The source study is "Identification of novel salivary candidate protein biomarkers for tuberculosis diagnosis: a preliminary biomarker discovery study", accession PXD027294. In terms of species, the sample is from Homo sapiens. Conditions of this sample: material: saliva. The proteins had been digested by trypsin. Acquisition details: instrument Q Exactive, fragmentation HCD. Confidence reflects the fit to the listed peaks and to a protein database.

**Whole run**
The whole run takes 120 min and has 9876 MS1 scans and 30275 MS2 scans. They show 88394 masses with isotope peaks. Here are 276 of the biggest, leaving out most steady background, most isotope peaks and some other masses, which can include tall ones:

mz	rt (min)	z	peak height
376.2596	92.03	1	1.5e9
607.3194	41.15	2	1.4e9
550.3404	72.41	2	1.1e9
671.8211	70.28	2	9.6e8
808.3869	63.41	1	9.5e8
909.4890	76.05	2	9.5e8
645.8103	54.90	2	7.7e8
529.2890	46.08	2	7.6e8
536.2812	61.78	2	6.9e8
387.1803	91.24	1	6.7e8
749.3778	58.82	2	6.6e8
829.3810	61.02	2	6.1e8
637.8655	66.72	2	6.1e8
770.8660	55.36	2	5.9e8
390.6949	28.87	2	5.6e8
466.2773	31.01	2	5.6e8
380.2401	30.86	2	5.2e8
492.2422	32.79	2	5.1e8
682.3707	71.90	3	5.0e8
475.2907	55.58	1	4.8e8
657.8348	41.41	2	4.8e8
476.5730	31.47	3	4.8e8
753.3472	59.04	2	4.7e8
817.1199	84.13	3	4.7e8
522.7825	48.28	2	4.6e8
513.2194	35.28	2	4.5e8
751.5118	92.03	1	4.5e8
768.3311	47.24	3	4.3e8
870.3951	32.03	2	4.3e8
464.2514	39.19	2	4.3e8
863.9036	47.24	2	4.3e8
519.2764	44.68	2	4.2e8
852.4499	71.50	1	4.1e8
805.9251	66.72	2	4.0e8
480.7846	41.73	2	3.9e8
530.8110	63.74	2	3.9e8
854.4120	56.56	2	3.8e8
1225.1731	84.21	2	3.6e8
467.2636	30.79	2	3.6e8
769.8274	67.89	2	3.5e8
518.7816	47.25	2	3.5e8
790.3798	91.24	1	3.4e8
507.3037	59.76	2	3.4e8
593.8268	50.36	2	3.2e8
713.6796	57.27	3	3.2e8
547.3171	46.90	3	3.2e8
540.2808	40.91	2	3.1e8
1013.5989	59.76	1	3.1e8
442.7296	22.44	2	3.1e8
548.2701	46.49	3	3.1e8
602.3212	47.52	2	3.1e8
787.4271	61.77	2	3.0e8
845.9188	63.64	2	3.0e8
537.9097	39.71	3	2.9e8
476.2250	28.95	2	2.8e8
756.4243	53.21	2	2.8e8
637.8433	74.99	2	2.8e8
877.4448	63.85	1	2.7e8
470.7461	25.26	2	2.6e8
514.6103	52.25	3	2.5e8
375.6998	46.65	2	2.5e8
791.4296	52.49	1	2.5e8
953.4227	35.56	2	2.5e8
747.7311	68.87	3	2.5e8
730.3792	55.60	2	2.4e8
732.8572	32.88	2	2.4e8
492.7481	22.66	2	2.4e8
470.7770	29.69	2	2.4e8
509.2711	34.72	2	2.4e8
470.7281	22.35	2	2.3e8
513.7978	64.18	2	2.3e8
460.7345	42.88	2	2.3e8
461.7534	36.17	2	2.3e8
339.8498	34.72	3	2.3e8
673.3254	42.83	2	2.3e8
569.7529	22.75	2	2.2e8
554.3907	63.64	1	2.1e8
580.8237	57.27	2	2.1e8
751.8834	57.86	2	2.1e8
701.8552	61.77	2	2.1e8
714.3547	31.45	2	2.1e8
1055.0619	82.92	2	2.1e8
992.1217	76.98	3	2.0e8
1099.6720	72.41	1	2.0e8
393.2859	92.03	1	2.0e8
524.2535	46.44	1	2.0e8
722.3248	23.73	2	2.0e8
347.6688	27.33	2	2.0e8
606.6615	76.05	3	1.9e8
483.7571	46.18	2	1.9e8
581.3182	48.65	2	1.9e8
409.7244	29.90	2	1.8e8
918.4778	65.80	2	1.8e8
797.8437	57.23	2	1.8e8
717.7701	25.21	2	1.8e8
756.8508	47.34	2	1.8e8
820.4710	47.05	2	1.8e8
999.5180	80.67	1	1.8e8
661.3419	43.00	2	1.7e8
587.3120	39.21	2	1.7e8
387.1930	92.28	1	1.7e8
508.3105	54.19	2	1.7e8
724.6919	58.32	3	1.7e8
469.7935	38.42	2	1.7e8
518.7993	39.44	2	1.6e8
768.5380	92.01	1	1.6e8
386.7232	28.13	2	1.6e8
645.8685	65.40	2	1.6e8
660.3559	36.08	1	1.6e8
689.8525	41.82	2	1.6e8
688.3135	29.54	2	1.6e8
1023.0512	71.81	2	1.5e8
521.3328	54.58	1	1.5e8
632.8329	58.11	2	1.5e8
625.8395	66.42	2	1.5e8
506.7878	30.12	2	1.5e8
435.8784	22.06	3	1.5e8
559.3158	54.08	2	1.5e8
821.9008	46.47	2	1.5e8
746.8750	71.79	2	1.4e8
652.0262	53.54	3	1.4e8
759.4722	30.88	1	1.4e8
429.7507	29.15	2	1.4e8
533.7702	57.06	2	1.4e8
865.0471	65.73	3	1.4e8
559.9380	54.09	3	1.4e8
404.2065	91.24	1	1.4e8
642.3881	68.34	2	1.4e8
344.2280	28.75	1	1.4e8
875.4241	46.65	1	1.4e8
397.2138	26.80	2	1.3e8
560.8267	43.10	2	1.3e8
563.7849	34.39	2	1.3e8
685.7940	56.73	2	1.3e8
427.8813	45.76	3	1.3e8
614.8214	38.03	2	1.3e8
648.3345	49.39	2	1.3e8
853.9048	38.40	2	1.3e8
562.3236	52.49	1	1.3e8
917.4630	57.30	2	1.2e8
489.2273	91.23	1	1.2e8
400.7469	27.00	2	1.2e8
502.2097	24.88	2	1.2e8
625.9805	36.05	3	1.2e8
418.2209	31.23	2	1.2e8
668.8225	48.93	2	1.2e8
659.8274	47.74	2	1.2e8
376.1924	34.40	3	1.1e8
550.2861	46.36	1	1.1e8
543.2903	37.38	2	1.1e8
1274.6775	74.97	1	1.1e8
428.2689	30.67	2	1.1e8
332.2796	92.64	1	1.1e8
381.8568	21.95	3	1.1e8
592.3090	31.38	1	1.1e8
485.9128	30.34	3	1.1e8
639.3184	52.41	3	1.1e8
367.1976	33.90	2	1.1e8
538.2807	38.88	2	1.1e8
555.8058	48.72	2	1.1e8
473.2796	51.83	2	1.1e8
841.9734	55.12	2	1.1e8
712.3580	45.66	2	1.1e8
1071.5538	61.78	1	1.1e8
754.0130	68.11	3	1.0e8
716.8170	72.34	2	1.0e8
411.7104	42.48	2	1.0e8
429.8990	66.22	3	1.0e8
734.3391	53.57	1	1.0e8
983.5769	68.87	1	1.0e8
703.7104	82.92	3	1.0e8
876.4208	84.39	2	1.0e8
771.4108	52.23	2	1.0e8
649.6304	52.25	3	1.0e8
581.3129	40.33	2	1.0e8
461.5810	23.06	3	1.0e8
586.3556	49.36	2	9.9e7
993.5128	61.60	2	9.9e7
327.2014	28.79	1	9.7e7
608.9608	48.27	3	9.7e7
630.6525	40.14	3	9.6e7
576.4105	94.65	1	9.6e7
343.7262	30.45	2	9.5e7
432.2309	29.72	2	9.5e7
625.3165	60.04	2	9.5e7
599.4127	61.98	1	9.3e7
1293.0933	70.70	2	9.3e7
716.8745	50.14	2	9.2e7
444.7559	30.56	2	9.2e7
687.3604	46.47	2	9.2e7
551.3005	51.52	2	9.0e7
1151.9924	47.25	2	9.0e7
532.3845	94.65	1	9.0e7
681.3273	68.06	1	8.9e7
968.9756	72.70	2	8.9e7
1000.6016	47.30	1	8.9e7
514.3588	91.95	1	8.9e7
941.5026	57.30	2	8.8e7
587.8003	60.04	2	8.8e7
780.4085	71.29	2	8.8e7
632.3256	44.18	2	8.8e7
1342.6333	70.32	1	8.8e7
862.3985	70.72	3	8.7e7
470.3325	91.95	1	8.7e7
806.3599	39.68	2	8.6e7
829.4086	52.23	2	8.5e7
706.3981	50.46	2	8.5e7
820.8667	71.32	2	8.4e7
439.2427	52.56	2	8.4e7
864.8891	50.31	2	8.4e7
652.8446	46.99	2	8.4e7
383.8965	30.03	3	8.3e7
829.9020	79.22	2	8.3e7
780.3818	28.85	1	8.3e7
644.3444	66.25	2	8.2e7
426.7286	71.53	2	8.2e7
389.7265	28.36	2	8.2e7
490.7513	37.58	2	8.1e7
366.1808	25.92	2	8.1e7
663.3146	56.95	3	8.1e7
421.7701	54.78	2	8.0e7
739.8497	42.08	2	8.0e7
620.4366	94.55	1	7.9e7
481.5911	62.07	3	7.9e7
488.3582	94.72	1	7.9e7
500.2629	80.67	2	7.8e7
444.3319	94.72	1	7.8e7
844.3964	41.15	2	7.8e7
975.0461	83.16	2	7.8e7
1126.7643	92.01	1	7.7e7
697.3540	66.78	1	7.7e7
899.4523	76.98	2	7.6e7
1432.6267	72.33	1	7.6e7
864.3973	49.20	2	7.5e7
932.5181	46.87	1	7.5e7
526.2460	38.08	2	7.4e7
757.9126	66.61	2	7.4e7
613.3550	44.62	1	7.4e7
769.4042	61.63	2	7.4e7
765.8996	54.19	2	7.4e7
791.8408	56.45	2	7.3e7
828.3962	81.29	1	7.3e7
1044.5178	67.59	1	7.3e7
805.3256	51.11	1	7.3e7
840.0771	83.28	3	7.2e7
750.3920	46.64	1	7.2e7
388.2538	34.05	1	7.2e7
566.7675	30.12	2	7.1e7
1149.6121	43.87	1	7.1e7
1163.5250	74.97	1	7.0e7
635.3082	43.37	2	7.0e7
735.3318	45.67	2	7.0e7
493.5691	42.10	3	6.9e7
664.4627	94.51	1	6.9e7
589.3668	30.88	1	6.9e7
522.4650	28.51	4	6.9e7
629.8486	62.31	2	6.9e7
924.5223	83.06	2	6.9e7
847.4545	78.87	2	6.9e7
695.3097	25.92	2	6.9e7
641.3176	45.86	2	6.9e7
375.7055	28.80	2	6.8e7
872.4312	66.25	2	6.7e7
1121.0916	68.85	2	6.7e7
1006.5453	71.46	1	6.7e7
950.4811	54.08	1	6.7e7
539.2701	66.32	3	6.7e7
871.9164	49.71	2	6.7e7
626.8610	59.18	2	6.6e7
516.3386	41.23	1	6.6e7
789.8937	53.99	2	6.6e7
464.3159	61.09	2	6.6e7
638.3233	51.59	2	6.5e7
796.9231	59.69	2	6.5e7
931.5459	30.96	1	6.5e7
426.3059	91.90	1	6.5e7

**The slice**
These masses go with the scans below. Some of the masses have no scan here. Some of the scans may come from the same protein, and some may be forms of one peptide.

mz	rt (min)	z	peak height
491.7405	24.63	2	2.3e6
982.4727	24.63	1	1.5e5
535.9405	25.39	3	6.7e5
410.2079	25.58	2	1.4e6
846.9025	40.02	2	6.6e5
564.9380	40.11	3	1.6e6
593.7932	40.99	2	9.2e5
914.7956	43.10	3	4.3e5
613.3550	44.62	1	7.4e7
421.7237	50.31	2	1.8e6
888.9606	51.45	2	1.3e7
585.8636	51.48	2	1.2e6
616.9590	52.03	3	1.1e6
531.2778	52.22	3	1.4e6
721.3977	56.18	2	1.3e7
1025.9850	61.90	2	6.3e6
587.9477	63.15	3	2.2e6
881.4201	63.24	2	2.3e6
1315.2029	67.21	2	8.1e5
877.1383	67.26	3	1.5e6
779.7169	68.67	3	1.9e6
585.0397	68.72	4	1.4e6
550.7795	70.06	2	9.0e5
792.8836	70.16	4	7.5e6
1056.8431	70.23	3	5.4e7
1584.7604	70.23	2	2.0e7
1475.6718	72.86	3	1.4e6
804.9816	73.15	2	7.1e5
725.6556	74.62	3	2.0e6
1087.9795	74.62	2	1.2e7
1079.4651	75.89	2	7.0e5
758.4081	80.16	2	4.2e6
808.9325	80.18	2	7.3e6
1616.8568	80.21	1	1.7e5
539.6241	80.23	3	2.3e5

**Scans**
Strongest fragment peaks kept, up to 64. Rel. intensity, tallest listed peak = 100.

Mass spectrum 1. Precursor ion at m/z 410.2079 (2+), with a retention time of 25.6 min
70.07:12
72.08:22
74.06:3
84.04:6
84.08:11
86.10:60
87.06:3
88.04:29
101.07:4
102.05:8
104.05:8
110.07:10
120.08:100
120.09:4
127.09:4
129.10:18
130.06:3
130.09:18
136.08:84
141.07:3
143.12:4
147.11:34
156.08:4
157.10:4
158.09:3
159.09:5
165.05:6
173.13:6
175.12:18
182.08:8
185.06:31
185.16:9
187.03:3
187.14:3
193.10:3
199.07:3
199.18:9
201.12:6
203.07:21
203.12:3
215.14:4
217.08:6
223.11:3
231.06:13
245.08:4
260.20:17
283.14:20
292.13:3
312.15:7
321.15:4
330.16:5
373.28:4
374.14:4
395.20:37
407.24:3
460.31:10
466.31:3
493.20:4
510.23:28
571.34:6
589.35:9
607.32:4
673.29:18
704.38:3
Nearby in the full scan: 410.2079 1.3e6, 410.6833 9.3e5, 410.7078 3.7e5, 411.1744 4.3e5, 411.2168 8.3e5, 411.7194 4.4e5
Interpretation: DDESLIK
Match confidence: high, 99%
From: Rho GDP-dissociation inhibitor 2 (ARHGDIB, P52566)
Annotated peaks: Imm-E-H2O (84.04); Imm-K-NH3 (84.08); Imm-L/I (86.10); a1 (88.04); Imm-E (102.05); y1-H2O (129.10); y1-NH3 (130.09); y1 (147.11); a2 (203.07); b2 (231.06); y2 (260.20); internal ESL-H2O (312.15); internal ESL (330.16); y3 (373.28); y4 (460.31); y5 (589.35); y6 (704.38)

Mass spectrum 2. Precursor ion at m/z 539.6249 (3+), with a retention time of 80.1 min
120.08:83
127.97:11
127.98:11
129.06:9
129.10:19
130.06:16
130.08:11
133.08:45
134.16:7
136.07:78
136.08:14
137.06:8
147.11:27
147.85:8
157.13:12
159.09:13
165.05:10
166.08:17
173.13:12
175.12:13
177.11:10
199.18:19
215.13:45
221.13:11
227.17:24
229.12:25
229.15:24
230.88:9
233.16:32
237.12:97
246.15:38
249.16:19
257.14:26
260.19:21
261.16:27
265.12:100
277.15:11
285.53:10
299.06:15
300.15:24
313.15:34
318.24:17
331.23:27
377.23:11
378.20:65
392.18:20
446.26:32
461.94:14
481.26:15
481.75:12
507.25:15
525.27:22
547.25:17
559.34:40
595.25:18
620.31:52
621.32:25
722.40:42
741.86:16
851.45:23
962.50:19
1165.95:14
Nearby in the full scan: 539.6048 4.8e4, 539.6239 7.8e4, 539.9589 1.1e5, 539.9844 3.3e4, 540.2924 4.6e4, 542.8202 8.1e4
Interpretation: TYLFLQEYLDAIK
Match confidence: high, 99%
From: Serpin B3 (SERPINB3, P29508)
Annotated peaks: Imm-F (120.08); y1-H2O (129.10); y1-NH3 (130.08); Imm-Y (136.07); y1 (147.11); internal LD (229.12); internal LF-CO (233.16); a2 (237.12); internal YL-CO (249.16); y2 (260.19); internal LF (261.16); b2 (265.12); internal YL (277.15); internal LDA (300.15); y3 (331.23); b3 (378.20); internal YLD (392.18); y4 (446.26); b4-H2O (507.25); b4 (525.27); y5 (559.34); y6 (722.40); y7 (851.45)

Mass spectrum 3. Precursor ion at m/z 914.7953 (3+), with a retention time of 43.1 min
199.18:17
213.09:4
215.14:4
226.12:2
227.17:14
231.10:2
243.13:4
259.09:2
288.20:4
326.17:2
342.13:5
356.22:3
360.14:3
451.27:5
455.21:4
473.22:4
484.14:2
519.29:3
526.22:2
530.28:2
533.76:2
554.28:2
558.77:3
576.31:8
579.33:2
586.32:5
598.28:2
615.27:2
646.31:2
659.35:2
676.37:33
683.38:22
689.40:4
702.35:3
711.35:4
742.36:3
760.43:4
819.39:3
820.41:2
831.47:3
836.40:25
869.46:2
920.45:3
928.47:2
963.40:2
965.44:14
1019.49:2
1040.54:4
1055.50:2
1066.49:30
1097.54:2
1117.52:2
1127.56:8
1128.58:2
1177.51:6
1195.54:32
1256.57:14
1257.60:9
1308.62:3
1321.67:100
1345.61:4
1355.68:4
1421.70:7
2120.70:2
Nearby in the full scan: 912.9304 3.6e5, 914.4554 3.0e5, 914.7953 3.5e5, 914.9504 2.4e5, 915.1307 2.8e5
Interpretation: unassigned

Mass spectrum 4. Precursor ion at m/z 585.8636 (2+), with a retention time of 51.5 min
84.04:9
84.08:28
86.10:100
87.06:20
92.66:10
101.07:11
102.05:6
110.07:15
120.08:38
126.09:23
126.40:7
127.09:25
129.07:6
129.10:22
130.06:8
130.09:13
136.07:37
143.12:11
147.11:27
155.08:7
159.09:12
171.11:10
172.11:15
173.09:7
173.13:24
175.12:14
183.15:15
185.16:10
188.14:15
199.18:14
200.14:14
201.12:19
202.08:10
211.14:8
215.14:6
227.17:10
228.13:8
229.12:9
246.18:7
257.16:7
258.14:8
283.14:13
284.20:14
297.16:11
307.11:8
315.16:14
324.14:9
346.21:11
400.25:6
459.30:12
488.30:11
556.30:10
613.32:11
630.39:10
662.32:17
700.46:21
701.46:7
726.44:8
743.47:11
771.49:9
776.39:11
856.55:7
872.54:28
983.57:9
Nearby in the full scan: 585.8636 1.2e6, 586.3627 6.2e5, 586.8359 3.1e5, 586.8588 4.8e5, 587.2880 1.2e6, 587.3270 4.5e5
Interpretation: LSNLIK[Carbamyl]LAQK
Match confidence: fairly high, 90%
From: Vitamin D-binding protein (GC, P02774)
Annotated peaks: Imm-Q-NH3 (84.04); Imm-K-NH3 (84.08); Imm-L/I (86.10); Imm-N (87.06); Imm-Q (101.07); y1-H2O (129.10); y1-NH3 (130.09); y1 (147.11); a2 (173.13); b2 (201.12); y2-H2O (257.16); y2-NH3 (258.14); b3-H2O (297.16); b3 (315.16); y3 (346.21); y4 (459.30); y5 (630.39); y6-NH3 (726.44); y6 (743.47); y7 (856.55)

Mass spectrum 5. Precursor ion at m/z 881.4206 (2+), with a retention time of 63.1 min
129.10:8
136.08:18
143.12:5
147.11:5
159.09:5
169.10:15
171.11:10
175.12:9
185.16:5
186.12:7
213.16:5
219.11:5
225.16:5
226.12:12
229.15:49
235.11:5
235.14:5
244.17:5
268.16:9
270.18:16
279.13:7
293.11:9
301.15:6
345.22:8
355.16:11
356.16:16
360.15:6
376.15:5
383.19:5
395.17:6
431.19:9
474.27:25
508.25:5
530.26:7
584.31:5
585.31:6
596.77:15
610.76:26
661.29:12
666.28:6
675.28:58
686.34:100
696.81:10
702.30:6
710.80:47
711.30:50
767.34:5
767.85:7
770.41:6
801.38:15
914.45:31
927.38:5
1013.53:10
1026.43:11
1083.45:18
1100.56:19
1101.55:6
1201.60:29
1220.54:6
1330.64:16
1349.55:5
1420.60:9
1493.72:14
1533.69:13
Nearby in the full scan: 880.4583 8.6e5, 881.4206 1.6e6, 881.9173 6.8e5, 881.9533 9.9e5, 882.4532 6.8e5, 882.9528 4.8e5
Interpretation: KGDTFSC[Carbamidomethyl]MVGHEALPL
Match confidence: high, 99%
From: Immunoglobulin heavy constant alpha 1 (IGHA1, P01876)
Annotated peaks: b2-NH3 (169.10); b2 (186.12); y2 (229.15); b3 (301.15); internal GHEA (395.17); b11^2 (610.76); b12-H2O^2 (666.28); b12^2 (675.28); b13^2 (710.80); b13^2 13C (711.30); b14^2 (767.34); b14^2 13C (767.85); b8 (927.38); b9 (1026.43); b10 (1083.45); b12 (1349.55); b13 (1420.60); b14 (1533.69)

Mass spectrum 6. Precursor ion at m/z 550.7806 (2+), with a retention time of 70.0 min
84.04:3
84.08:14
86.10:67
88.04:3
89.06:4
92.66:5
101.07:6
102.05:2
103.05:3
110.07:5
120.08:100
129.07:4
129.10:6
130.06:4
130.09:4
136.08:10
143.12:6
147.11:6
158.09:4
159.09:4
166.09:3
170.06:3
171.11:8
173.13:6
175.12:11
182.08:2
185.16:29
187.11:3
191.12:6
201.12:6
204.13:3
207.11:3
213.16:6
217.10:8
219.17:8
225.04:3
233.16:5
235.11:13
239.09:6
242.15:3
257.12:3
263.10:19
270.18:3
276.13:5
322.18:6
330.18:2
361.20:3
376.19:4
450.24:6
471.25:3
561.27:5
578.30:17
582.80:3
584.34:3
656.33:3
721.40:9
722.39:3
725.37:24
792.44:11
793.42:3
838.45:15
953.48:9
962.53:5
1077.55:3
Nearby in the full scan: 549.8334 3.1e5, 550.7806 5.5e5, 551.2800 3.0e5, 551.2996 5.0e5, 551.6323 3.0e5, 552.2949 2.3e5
Interpretation: FDLFQQFR
Match confidence: high, 99%
From: Serpin B3 (SERPINB3, P29508) (or a close relative)
Annotated peaks: Imm-Q-NH3 (84.04); Imm-L/I (86.10); Imm-D (88.04); Imm-Q (101.07); Imm-F (120.08); y1-NH3 (158.09); y1 (175.12); a2 (235.11); internal QQ (257.12); b2 (263.10); internal FQ (276.13); y2 (322.18); b3 (376.19); y3 (450.24); y4-NH3 (561.27); y4 (578.30); y5 (725.37); y6 (838.45); y7 (953.48)

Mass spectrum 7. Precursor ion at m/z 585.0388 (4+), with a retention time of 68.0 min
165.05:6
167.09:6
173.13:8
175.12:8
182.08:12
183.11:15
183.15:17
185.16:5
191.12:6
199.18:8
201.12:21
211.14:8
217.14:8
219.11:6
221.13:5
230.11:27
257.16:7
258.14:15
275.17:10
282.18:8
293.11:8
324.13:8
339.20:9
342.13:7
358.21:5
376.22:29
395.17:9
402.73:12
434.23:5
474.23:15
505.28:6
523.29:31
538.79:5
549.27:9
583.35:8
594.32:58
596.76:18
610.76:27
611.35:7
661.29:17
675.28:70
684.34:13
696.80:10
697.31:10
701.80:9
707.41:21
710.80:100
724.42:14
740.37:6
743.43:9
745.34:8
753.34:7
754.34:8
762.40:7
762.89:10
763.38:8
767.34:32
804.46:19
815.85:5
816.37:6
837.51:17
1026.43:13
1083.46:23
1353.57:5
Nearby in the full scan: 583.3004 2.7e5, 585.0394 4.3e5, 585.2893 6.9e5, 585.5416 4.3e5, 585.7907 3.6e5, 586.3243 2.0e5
Against scan 5, the neutral mass is about 575.30 Da heavier. The peaks in common include scan 5's b9, b10, b11^2, b12^2, b13^2 and b14^2. Moved by the same mass: that scan's y2 to 804.46 (y7 here).
Interpretation: KGDTFSC[Carbamidomethyl]MVGHEALPLAFTQK
Match confidence: high, 99%
From: Immunoglobulin heavy constant alpha 1 (IGHA1, P01876)
Annotated peaks: internal LP-CO (183.15); internal AF-CO (191.12); internal LP (211.14); internal AF (219.11); internal TQ (230.11); y2-H2O (257.16); y2-NH3 (258.14); y2 (275.17); internal ALP (282.18); internal GHE (324.13); y3-H2O (358.21); y3 (376.22); internal GHEA (395.17); y7^2 (402.73); y4-H2O (505.28); y4 (523.29); b5 (549.27); y5 (594.32); b11^2 (610.76); b12^2 (675.28); b13-H2O^2 (701.80); b13^2 (710.80); y14-H2O^2 (762.40); y14-NH3^2 (762.89); b14^2 (767.34); y7 (804.46); b9 (1026.43); b10 (1083.46)

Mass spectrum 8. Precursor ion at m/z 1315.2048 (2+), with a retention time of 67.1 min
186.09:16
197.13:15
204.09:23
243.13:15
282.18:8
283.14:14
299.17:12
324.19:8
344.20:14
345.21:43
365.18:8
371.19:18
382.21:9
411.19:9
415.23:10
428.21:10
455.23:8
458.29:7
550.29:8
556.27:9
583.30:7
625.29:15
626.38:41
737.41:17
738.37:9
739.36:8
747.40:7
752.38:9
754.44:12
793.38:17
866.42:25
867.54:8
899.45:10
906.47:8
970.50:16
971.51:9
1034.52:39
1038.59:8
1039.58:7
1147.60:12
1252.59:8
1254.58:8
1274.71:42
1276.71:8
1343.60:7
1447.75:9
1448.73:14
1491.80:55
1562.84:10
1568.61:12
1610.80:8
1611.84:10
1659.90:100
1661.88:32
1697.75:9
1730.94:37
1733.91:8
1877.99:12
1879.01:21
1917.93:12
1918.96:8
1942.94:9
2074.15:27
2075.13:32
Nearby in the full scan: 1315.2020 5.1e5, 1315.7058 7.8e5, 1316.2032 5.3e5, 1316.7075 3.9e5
Interpretation: GQLEQPVFAPAPGQVQDIQPALPTK
Match confidence: high, 99%
From: Involucrin (IVL, P07476)
Annotated peaks: b2 (186.09); internal PV (197.13); internal LE (243.13); internal PAL (282.18); internal PGQ (283.14); b3 (299.17); internal PVF (344.20); y3 (345.21); internal QLE (371.19); internal PGQV (382.21); b4-NH3 (411.19); internal PVFA (415.23); b4 (428.21); y4 (458.29); internal PAPGQV (550.29); b5 (556.27); internal PGQVQD (625.29); y6 (626.38); y7-NH3 (737.41); b7 (752.38); y7 (754.44); y8 (867.54); b8 (899.45); b9 (970.50); y14 (1491.80); y15 (1562.84); y16 (1659.90); y17 (1730.94); y18 (1877.99); y20 (2074.15)

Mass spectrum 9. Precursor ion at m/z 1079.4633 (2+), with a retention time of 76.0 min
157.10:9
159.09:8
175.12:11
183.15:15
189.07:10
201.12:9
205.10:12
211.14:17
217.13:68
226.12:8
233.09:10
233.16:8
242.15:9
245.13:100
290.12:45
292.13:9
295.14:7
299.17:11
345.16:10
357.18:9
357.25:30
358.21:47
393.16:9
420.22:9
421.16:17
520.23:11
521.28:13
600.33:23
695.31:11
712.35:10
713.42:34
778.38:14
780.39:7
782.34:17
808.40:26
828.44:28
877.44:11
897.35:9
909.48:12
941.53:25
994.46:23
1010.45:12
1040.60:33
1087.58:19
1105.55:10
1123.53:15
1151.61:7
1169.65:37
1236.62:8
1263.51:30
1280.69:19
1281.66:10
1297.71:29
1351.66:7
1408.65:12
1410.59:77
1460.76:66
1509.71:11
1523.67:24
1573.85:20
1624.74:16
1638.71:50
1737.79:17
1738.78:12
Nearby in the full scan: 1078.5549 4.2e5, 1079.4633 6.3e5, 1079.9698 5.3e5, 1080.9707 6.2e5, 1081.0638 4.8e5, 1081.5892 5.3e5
Interpretation: TMGMVDIFN[Ammonia-loss]GDADLSGMTGSR
Match confidence: medium, 70%
Alternative assignments: something unlisted, very low, 30%
From: Serpin B3 (SERPINB3, P29508), if the peptide is right
Annotated peaks: y1 (175.12); a2 (205.10); b2 (233.09); y2-NH3 (245.13); b3 (290.12); a4 (393.16); y4 (420.22); b4 (421.16); b5 (520.23); y7 (695.31); y8 (808.40); y10 (994.46); y13 (1263.51); y14 (1410.59); y15 (1523.67); y16 (1638.71); y17 (1737.79)

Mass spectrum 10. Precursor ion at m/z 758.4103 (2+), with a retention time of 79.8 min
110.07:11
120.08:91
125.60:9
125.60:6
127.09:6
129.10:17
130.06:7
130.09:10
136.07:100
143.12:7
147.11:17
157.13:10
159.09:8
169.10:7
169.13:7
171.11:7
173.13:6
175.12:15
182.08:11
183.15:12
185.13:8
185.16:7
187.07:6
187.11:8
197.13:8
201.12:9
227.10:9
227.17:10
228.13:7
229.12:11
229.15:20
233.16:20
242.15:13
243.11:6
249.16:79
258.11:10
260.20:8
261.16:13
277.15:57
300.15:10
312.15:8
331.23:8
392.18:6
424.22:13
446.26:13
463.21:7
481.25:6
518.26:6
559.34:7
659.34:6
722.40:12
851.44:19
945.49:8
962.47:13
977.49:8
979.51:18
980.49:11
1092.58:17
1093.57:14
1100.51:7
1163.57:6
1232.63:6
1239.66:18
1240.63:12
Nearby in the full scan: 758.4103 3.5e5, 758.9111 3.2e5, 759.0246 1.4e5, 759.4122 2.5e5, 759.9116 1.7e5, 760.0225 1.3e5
Relative to scan 2, this peptide measures about 101.05 Da lighter. Shared peaks include scan 2's y1, y2, y3, y4, y5, y6 and y7. Moved by the same mass: scan 2's b3 to 277.15 (b2 here), b4 to 424.22 (b3 here).
Interpretation: YLFLQEYLDAIK
Match confidence: high, 99%
From: Serpin B3 (SERPINB3, P29508)
Annotated peaks: Imm-F (120.08); y1-H2O (129.10); y1-NH3 (130.09); Imm-Y (136.07); y1 (147.11); internal AI-CO (157.13); internal AI (185.13); internal DA (187.07); internal LD-CO (201.12); internal LD (229.12); internal LF-CO (233.16); internal LQ (242.15); a2 (249.16); internal QE (258.11); y2 (260.20); internal LF (261.16); b2 (277.15); internal LDA (300.15); y3 (331.23); internal YLD (392.18); b3 (424.22); y4 (446.26); internal YLDA (463.21); y8-H2O^2 (481.25); internal FLQE (518.26); y5 (559.34); y6 (722.40); y7 (851.44); y8-NH3 (962.47); y8 (979.51); y9 (1092.58); y10 (1239.66)

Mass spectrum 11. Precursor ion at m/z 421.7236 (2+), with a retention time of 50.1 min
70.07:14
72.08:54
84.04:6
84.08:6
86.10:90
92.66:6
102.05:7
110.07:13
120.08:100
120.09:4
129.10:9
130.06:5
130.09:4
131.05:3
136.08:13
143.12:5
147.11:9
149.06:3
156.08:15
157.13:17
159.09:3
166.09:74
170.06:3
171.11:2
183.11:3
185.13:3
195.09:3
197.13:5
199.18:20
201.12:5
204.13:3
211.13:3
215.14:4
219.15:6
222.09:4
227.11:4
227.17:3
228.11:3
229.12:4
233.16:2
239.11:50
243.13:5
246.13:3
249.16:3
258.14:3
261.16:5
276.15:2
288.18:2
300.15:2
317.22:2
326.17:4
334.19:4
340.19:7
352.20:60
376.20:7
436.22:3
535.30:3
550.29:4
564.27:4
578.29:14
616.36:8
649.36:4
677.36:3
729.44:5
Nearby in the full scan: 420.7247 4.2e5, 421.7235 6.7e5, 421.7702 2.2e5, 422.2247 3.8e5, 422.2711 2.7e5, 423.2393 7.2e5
Interpretation: THLPEVF
Match confidence: medium, 75%
Alternative assignments: something unlisted, very low, 25%
From: Vitamin D-binding protein (GC, P02774), if the peptide is right
Annotated peaks: Imm-P (70.07); Imm-V (72.08); Imm-E-H2O (84.04); Imm-L/I (86.10); Imm-E (102.05); Imm-H (110.07); Imm-F (120.08); y1 (166.09); internal EV-CO (201.12); internal EV (229.12); b2 (239.11); internal PEV (326.17); b3-H2O (334.19); internal LPE (340.19); b3 (352.20); a5 (550.29); b5 (578.29); a6 (649.36); b6 (677.36)

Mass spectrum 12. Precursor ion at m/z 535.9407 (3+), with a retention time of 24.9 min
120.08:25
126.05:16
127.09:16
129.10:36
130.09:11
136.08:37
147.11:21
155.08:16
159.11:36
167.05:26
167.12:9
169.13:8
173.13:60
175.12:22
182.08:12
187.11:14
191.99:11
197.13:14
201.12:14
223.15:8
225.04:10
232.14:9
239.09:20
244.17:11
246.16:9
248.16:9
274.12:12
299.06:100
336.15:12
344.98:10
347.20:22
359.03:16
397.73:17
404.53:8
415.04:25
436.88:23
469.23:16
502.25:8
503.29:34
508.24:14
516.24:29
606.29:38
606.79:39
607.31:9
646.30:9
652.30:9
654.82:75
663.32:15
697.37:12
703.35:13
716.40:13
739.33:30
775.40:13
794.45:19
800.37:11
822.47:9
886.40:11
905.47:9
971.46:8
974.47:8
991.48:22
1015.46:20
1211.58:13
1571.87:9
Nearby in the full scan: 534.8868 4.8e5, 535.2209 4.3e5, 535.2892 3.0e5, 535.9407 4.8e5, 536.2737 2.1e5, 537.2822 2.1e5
Interpretation: TVPPPVNTHQEQMK
Match confidence: high, 99%
From: Involucrin (IVL, P07476)
Annotated peaks: y1-H2O (129.10); y1-NH3 (130.09); y1 (147.11); a2 (173.13); b2 (201.12); y11^3 (436.88); y12^3 (469.23); y8^2 (508.24); y10^2 (606.29); y10^2 13C (606.79); y11-NH3^2 (646.30); y11^2 (654.82); y5 (663.32); y12^2 (703.35); y6 (800.37); y8 (1015.46); y10 (1211.58)

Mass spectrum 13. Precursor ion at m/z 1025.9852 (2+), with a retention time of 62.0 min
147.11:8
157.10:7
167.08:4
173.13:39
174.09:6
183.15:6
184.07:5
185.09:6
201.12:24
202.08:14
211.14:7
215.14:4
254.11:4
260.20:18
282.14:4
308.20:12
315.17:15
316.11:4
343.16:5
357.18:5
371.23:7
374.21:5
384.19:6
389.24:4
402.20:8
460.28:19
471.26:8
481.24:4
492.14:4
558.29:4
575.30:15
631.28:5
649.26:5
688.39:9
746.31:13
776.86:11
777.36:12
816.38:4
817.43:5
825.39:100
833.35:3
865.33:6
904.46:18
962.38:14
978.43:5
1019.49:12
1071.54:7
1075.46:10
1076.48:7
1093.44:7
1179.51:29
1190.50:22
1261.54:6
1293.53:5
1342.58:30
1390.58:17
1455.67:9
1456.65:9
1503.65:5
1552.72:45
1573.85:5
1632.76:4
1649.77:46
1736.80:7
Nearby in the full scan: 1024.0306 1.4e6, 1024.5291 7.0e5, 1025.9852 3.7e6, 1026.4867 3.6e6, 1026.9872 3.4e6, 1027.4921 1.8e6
Interpretation: SINSPPLYC[Carbamidomethyl]DSEIDAELK
Match confidence: high, 99%
From: Vitamin D-binding protein (GC, P02774)
Annotated peaks: y1 (147.11); internal SP-CO (157.10); internal SP-H2O (167.08); a2 (173.13); internal NS-CO (174.09); internal PL-CO (183.15); internal NS-H2O (184.07); internal SP (185.09); b2 (201.12); internal NS (202.08); internal PL (211.14); y2 (260.20); internal SPP (282.14); internal PPL (308.20); b3 (315.17); internal DAE (316.11); y3-H2O (371.23); internal PLY (374.21); b4-H2O (384.19); y3 (389.24); b4 (402.20); y4 (460.28); internal PPLY (471.26); b5-H2O (481.24); internal C[Carbamidomethyl]DSE (492.14); y5 (575.30); internal PLYC[Carbamidomethyl]D (649.26); y6 (688.39); internal PPLYC[Carbamidomethyl]D (746.31); y13^2 (776.86); y13^2 13C (777.36); y14-H2O^2 (816.38); y7 (817.43); y14^2 (825.39); y8 (904.46); y9 (1019.49); y10 (1179.51); y11 (1342.58); y12 (1455.67); y13 (1552.72); y14 (1649.77); y15 (1736.80)

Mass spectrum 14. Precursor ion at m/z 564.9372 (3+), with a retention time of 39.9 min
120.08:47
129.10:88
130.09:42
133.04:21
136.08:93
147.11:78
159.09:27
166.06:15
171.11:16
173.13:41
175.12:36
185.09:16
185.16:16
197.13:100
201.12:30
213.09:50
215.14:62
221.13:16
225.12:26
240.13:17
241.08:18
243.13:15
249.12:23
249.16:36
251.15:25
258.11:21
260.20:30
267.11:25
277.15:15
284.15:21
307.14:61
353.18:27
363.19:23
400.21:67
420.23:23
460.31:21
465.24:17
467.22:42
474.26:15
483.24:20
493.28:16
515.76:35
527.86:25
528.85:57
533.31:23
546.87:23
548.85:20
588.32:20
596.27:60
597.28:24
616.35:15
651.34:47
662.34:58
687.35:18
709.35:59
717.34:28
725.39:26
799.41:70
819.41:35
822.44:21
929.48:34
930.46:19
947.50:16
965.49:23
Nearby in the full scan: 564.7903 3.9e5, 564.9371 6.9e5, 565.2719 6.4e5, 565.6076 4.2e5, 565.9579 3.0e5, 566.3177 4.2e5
Compared with scan 1, this peptide measures about 873.39 Da heavier. Recurring here: that scan's y1, y2 and y4.
Interpretation: ELQEMDKDDESLIK
Match confidence: high, 99%
From: Rho GDP-dissociation inhibitor 2 (ARHGDIB, P52566)
Annotated peaks: y1-H2O (129.10); y1-NH3 (130.09); y1 (147.11); a2 (215.14); b2-H2O (225.12); b2 (243.13); y2 (260.20); b3-H2O (353.18); y4 (460.31); y8^2 (474.26); y10^2 (597.28); y6-NH3 (687.35); y12-NH3^2 (717.34); y7 (819.41); y8-H2O (929.48); y8 (947.50)

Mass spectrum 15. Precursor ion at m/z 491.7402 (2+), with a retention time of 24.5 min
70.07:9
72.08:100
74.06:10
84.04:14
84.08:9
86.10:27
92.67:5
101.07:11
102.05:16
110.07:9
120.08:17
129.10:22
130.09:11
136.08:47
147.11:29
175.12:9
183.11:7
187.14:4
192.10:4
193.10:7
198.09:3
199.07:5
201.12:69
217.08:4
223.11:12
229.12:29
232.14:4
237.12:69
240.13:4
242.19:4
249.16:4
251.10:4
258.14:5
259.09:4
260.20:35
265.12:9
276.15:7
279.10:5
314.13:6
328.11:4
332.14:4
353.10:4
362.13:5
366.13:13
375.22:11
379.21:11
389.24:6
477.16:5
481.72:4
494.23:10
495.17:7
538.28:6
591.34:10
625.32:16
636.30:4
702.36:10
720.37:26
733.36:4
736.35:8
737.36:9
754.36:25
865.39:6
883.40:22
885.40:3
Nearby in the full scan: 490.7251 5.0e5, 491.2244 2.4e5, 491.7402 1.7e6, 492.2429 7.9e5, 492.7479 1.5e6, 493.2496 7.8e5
Interpretation: VEESYDLK
Match confidence: high, 99%
From: Serpin B3 (SERPINB3, P29508)
Annotated peaks: Imm-V (72.08); Imm-E-H2O (84.04); Imm-K-NH3 (84.08); Imm-L/I (86.10); Imm-E (102.05); y1-H2O (129.10); y1-NH3 (130.09); Imm-Y (136.08); y1 (147.11); internal ES-H2O (199.07); a2 (201.12); internal ES (217.08); internal SY-CO (223.11); b2 (229.12); y2-H2O (242.19); internal SY (251.10); internal EE (259.09); y2 (260.20); internal YD (279.10); internal SYD (366.13); y3 (375.22); internal ESYD (495.17); y4 (538.28); y5 (625.32); y6-H2O (736.35); y6 (754.36); y7-H2O (865.39); y7 (883.40)

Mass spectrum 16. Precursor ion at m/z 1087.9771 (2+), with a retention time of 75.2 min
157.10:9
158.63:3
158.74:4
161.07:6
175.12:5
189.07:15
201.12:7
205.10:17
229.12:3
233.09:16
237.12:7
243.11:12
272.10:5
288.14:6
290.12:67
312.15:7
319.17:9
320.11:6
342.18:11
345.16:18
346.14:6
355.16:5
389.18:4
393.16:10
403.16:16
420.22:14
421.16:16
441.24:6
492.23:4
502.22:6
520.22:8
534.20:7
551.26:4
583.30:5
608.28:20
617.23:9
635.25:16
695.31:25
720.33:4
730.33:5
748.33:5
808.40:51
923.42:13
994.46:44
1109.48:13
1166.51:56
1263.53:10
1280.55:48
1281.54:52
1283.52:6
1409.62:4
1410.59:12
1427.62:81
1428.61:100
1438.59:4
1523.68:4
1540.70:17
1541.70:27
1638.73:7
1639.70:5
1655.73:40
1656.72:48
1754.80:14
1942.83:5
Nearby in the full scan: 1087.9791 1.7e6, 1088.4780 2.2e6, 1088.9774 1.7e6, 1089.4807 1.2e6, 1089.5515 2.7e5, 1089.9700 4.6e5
Interpretation: TMGMVDIFNGDADLSGMTGSR
Match confidence: high, 99%
From: Serpin B3 (SERPINB3, P29508)
Annotated peaks: internal MG-CO (161.07); y1 (175.12); internal MG (189.07); internal LS (201.12); a2 (205.10); internal DI (229.12); b2 (233.09); b3-H2O (272.10); internal GMV (288.14); b3 (290.12); y3 (319.17); internal MGM (320.11); internal LSGM (389.18); a4 (393.16); internal GMVD (403.16); y4 (420.22); b4 (421.16); a5 (492.23); b5-H2O (502.22); b5 (520.22); y5 (551.26); y6 (608.28); b6 (635.25); y7 (695.31); a7 (720.33); b7-H2O (730.33); b7 (748.33); y8 (808.40); y9 (923.42); y10 (994.46); y11 (1109.48); y12 (1166.51); y13-NH3 (1263.53); y13 (1280.55); y13 13C (1281.54); y14-H2O (1409.62); y14-NH3 (1410.59); y14 (1427.62); y14 13C (1428.61); y15-NH3 (1523.68); y15 (1540.70); y15 13C (1541.70); y16 (1655.73); y16 13C (1656.72); y17 (1754.80)

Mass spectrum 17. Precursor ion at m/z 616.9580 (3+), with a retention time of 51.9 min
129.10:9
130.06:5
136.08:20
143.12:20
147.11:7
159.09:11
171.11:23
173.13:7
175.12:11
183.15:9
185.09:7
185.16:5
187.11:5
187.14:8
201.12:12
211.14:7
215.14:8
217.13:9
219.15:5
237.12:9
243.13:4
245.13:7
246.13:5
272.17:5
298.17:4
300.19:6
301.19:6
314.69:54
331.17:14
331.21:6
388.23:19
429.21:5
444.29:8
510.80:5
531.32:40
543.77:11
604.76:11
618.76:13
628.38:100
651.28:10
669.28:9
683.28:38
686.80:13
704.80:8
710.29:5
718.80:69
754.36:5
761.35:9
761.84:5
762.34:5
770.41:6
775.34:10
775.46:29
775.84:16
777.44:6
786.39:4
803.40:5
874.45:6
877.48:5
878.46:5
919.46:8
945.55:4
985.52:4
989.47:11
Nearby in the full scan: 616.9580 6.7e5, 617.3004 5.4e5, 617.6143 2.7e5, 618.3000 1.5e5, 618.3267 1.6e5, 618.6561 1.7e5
Interpretation: KGDTFSC[Carbamidomethyl]M[Oxidation]VGHEALPLA
Match confidence: low, 55%
Alternative assignments: something unlisted, low, 45%
From: Immunoglobulin heavy constant alpha 1 (IGHA1, P01876), if the peptide is right
Annotated peaks: y3 (300.19); b11^2 (618.76); b12^2 (683.28); b13-NH3^2 (710.29); b13^2 (718.80); b14^2 (775.34); b14^2 13C (775.84)

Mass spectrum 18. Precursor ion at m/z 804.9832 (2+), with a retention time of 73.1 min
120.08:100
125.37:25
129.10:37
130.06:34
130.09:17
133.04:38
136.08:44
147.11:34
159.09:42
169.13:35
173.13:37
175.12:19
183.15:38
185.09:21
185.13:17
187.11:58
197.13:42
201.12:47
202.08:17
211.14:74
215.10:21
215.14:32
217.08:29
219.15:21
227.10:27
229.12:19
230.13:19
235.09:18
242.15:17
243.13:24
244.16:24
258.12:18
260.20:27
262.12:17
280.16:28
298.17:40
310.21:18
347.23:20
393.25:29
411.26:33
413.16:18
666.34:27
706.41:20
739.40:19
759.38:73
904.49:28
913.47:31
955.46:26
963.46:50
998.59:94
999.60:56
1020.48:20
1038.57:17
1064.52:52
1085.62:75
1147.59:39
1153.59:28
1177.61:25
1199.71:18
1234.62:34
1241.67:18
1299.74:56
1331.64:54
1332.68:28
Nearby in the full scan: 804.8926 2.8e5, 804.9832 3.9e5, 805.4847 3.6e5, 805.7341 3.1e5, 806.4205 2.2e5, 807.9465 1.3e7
Interpretation: LPVTLSPALSQELLK
Match confidence: high, 99%
From: Involucrin (IVL, P07476)
Annotated peaks: y1-H2O (129.10); y1-NH3 (130.09); y1 (147.11); a2 (183.15); b2 (211.14); y2 (260.20); internal PVT-H2O (280.16); internal PVT (298.17); b3 (310.21); b4-H2O (393.25); b4 (411.26); y9 (998.59); y10 (1085.62); y12 (1299.74)

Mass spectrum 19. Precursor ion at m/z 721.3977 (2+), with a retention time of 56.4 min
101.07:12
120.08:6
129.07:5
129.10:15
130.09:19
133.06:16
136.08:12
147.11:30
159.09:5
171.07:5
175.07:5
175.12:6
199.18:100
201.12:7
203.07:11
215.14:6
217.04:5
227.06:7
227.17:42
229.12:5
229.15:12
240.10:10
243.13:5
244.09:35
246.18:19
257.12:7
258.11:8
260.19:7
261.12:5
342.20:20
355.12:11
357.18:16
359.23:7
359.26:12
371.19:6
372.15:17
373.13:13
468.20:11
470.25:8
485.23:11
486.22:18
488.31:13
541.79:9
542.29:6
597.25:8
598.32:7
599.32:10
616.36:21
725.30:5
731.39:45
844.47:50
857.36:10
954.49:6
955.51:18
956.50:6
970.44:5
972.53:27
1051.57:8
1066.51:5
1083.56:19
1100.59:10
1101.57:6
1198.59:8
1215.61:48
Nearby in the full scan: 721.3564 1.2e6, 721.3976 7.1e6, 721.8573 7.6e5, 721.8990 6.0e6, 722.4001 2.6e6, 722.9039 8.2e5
Interpretation: LLDQQLDQELVK
Match confidence: high, 99%
From: Involucrin (IVL, P07476)
Annotated peaks: Imm-Q (101.07); y1-H2O (129.10); y1-NH3 (130.09); y1 (147.11); a2 (199.18); internal LD-CO (201.12); internal EL-CO (215.14); b2 (227.17); internal LD (229.12); y2-NH3 (229.15); internal QE-H2O (240.10); internal EL (243.13); internal DQ (244.09); y2 (246.18); internal QQ (257.12); internal QE (258.11); b3 (342.20); internal DQE-H2O (355.12); internal LDQ (357.18); y3 (359.26); internal QEL (371.19); internal DQQ (372.15); internal DQE (373.13); internal LDQQ (485.23); internal LDQE (486.22); y4 (488.31); y9-H2O^2 (541.79); y9-NH3^2 (542.29); b5 (598.32); y5 (616.36); y6 (731.39); y7 (844.47); b8 (954.49); y8-NH3 (955.51); y8 (972.53); y9-NH3 (1083.56); y9 (1100.59); y10-NH3 (1198.59); y10 (1215.61)

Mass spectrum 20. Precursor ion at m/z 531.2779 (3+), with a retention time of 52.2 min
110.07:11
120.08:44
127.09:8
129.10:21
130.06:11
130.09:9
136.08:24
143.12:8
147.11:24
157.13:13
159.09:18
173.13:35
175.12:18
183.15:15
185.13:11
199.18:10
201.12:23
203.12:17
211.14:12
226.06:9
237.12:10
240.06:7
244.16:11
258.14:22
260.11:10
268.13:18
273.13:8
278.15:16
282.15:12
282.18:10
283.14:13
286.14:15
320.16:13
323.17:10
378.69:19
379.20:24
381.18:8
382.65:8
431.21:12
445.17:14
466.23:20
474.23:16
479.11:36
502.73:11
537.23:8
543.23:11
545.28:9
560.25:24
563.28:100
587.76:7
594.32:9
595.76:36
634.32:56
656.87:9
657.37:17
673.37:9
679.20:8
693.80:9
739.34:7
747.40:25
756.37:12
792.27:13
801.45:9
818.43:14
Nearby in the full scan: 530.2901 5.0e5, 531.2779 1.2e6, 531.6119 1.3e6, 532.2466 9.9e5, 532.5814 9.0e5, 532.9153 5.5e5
Interpretation: MQK[Carbamyl]EITALAPSTMK
Match confidence: fairly high, 90%
From: Actin, cytoplasmic 2 (ACTG1, P63261) (or a close relative)
Annotated peaks: y1-H2O (129.10); y1-NH3 (130.09); y1 (147.11); b2 (260.11); internal PST-H2O (268.13); y2 (278.15); y5^2 (282.15); internal LAP (282.18); internal PST (286.14); b6-H2O^2 (378.69); y3 (379.20); b3 (431.21); y4 (466.23); b4-NH3 (543.23); y5-H2O (545.28); b4 (560.25); y5 (563.28); y6 (634.32); y7 (747.40); b6-H2O (756.37); y8 (818.43)

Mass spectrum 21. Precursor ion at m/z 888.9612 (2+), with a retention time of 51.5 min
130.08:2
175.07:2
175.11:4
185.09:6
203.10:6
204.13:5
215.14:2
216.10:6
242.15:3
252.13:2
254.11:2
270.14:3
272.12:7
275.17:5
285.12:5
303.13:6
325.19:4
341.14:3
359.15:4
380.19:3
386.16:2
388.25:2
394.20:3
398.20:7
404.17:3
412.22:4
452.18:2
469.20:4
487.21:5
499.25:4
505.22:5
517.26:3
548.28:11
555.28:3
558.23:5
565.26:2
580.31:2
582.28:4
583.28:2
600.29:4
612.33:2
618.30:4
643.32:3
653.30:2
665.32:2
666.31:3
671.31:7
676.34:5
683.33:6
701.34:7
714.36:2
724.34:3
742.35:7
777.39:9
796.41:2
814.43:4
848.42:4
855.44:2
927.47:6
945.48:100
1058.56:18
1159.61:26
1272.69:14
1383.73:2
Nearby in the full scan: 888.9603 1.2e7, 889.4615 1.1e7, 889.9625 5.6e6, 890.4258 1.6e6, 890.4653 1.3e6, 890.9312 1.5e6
Interpretation: TTSSQLTLPATQC[Carbamidomethyl]LAGK
Match confidence: high, 99%
From: Immunoglobulin heavy constant alpha 1 (IGHA1, P01876)
Annotated peaks: y1-NH3 (130.08); internal SS (175.07); a2 (175.11); b2-H2O (185.09); b2 (203.10); y2 (204.13); internal LT (215.14); internal SQ (216.10); internal QL (242.15); internal PAT-H2O (252.13); internal PAT (270.14); b3-H2O (272.12); y3 (275.17); internal SSQ-H2O (285.12); internal SSQ (303.13); b4-H2O (359.15); y4 (388.25); internal PATQ (398.20); internal TSSQ (404.17); b5-H2O (487.21); b5 (505.22); y5 (548.28); internal PATQC[Carbamidomethyl] (558.23); y11^2 (580.31); b6-H2O (600.29); b6 (618.30); internal PATQC[Carbamidomethyl]L (671.31); y6 (676.34); b7-H2O (701.34); y7 (777.39); b8-H2O (814.43); y8 (848.42); y9-H2O (927.47); y9 (945.48); y10 (1058.56); y11 (1159.61); y12 (1272.69); y13-NH3 (1383.73)

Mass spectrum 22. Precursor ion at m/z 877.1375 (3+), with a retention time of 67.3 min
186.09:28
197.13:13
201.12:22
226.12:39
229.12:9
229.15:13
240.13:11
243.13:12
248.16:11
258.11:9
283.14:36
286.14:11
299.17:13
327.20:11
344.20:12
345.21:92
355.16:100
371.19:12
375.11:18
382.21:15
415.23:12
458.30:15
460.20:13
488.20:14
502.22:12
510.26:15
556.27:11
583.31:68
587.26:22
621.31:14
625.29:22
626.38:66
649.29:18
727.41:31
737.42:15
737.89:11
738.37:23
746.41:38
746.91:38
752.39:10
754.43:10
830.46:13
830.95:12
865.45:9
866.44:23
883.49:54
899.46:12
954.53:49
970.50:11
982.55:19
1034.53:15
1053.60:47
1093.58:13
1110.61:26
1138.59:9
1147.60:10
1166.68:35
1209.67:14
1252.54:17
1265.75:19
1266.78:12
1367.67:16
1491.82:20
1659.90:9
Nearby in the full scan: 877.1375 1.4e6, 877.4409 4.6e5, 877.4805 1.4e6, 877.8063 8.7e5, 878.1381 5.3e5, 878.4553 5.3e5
Same neutral mass as scan 8, at another charge and at about the same time. The peaks in common include that scan's b7, b8, b9, y3, y4, y6, y14 and y16.
Interpretation: GQLEQPVFAPAPGQVQDIQPALPTK
Match confidence: high, 99%
From: Involucrin (IVL, P07476)
Annotated peaks: b2 (186.09); internal APG (226.12); internal APA (240.13); y2 (248.16); internal PGQ (283.14); b3 (299.17); y3-H2O (327.20); internal PVF (344.20); y3 (345.21); internal EQP (355.16); internal QLE (371.19); internal PGQV (382.21); internal PVFA (415.23); y4 (458.30); internal PGQVQ (510.26); b5 (556.27); internal PGQVQD (625.29); y6 (626.38); y7-NH3 (737.42); y14-NH3^2 (737.89); y14^2 (746.41); y14^2 13C (746.91); b7 (752.39); y16^2 (830.46); b8 (899.46); b9 (970.50); y9 (982.55); y10-NH3 (1093.58); y10 (1110.61); b11 (1138.59); y11 (1209.67); y14 (1491.82); y16 (1659.90)

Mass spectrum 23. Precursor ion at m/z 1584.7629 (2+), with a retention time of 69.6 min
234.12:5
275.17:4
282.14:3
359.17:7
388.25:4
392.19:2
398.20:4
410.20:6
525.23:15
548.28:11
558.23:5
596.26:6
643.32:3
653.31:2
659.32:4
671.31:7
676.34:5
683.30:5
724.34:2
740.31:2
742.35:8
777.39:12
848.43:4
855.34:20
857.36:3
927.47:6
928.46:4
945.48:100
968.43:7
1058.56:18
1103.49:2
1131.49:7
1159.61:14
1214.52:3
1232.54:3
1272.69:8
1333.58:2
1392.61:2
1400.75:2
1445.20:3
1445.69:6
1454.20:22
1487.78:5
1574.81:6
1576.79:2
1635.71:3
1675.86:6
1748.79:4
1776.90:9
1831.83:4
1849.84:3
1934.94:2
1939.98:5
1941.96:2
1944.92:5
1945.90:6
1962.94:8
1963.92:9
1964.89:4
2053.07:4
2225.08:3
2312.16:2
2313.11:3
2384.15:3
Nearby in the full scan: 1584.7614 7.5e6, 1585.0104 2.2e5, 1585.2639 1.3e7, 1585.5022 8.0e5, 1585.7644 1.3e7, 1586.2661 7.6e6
Relative to scan 21, this peptide measures about 1391.60 Da heavier. Shared peaks include that scan's y5, y6, y7, y8, y9, y10, y11 and y12.
Interpretation: NFPPSQDASGDLYTTSSQLTLPATQC[Carbamidomethyl]LAGK
Match confidence: high, 98%
From: Immunoglobulin heavy constant alpha 1 (IGHA1, P01876)
Annotated peaks: a2 (234.12); y3 (275.17); internal PPS (282.14); b3 (359.17); y4 (388.25); internal PATQ (398.20); internal PPSQ (410.20); internal PPSQD (525.23); y5 (548.28); internal PATQC[Carbamidomethyl] (558.23); internal PPSQDA (596.26); a6 (643.32); b6-H2O (653.31); y6-NH3 (659.32); b6 (671.31); y6 (676.34); y7 (777.39); y8 (848.43); y9-H2O (927.47); y9 (945.48); y10 (1058.56); y11 (1159.61); y12 (1272.69); b13 (1392.61); y13 (1400.75); y28-H2O^2 (1445.20); y28-NH3^2 (1445.69); y28^2 (1454.20); y14 (1487.78); y15 (1574.81); y16 (1675.86); y17 (1776.90); y18 (1939.98)

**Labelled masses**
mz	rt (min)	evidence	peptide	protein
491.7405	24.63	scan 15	VEESYDLK	SERPINB3
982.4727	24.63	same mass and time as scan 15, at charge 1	VEESYDLK	SERPINB3
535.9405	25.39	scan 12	TVPPPVNTHQEQMK	IVL
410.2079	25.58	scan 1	DDESLIK	ARHGDIB
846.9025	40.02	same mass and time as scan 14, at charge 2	ELQEMDKDDESLIK	ARHGDIB
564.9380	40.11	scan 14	ELQEMDKDDESLIK	ARHGDIB
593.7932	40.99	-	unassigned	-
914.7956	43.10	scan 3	unassigned	-
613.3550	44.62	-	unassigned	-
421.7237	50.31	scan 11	THLPEVF (uncertain)	GC, if the peptide is right
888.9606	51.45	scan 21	TTSSQLTLPATQC[Carbamidomethyl]LAGK	IGHA1
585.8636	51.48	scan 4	LSNLIK[Carbamyl]LAQK	GC
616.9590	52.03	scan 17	KGDTFSC[Carbamidomethyl]M[Oxidation]VGHEALPLA (uncertain)	IGHA1, if the peptide is right
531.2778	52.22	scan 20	MQK[Carbamyl]EITALAPSTMK	ACTG1 (or a close relative)
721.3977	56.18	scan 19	LLDQQLDQELVK	IVL
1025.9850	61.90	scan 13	SINSPPLYC[Carbamidomethyl]DSEIDAELK	GC
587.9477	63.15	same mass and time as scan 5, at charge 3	KGDTFSC[Carbamidomethyl]MVGHEALPL	IGHA1
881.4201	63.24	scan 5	KGDTFSC[Carbamidomethyl]MVGHEALPL	IGHA1
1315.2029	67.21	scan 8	GQLEQPVFAPAPGQVQDIQPALPTK	IVL
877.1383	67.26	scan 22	GQLEQPVFAPAPGQVQDIQPALPTK	IVL
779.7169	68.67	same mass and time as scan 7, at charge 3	KGDTFSC[Carbamidomethyl]MVGHEALPLAFTQK	IGHA1
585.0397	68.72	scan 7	KGDTFSC[Carbamidomethyl]MVGHEALPLAFTQK	IGHA1
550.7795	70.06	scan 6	FDLFQQFR	SERPINB3 (or a close relative)
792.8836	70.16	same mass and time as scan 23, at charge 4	NFPPSQDASGDLYTTSSQLTLPATQC[Carbamidomethyl]LAGK	IGHA1
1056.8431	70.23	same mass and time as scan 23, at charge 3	NFPPSQDASGDLYTTSSQLTLPATQC[Carbamidomethyl]LAGK	IGHA1
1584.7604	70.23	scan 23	NFPPSQDASGDLYTTSSQLTLPATQC[Carbamidomethyl]LAGK	IGHA1
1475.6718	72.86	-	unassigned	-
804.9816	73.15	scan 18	LPVTLSPALSQELLK	IVL
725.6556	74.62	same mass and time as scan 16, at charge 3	TMGMVDIFNGDADLSGMTGSR	SERPINB3
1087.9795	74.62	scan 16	TMGMVDIFNGDADLSGMTGSR	SERPINB3
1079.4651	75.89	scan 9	TMGMVDIFN[Ammonia-loss]GDADLSGMTGSR (uncertain)	SERPINB3, if the peptide is right
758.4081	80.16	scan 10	YLFLQEYLDAIK	SERPINB3
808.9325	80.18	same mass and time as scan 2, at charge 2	TYLFLQEYLDAIK	SERPINB3
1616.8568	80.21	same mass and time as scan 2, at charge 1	TYLFLQEYLDAIK	SERPINB3
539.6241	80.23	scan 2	TYLFLQEYLDAIK	SERPINB3

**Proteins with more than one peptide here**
- Scans 1 and 14: 2 peptides of Rho GDP-dissociation inhibitor 2 (ARHGDIB, P52566). These scans cover residues 34-47 of its 201 residues.
- Scans 2, 6, 10, 15 and 16: 5 peptides of Serpin B3 (SERPINB3, P29508). These scans cover residues 13-20, 112-124, 289-296 and 301-321 of its 390 residues. 1 of the peptides could also come from a close relative. Scan 9 may belong here too.
- Scans 4 and 13: 2 peptides of Vitamin D-binding protein (GC, P02774). These scans cover residues 233-242 and 454-471 of its 474 residues. Scan 11 may belong here too.
- Scans 5, 7, 21 and 23: 4 peptides of Immunoglobulin heavy constant alpha 1 (IGHA1, P01876). These scans cover residues 52-81 and 307-327 of its 398 residues. Scan 17 may belong here too.
- Scans 8, 12, 18, 19 and 22: 4 peptides of Involucrin (IVL, P07476). These scans cover residues 7-35, 129-140 and 538-562 of its 585 residues.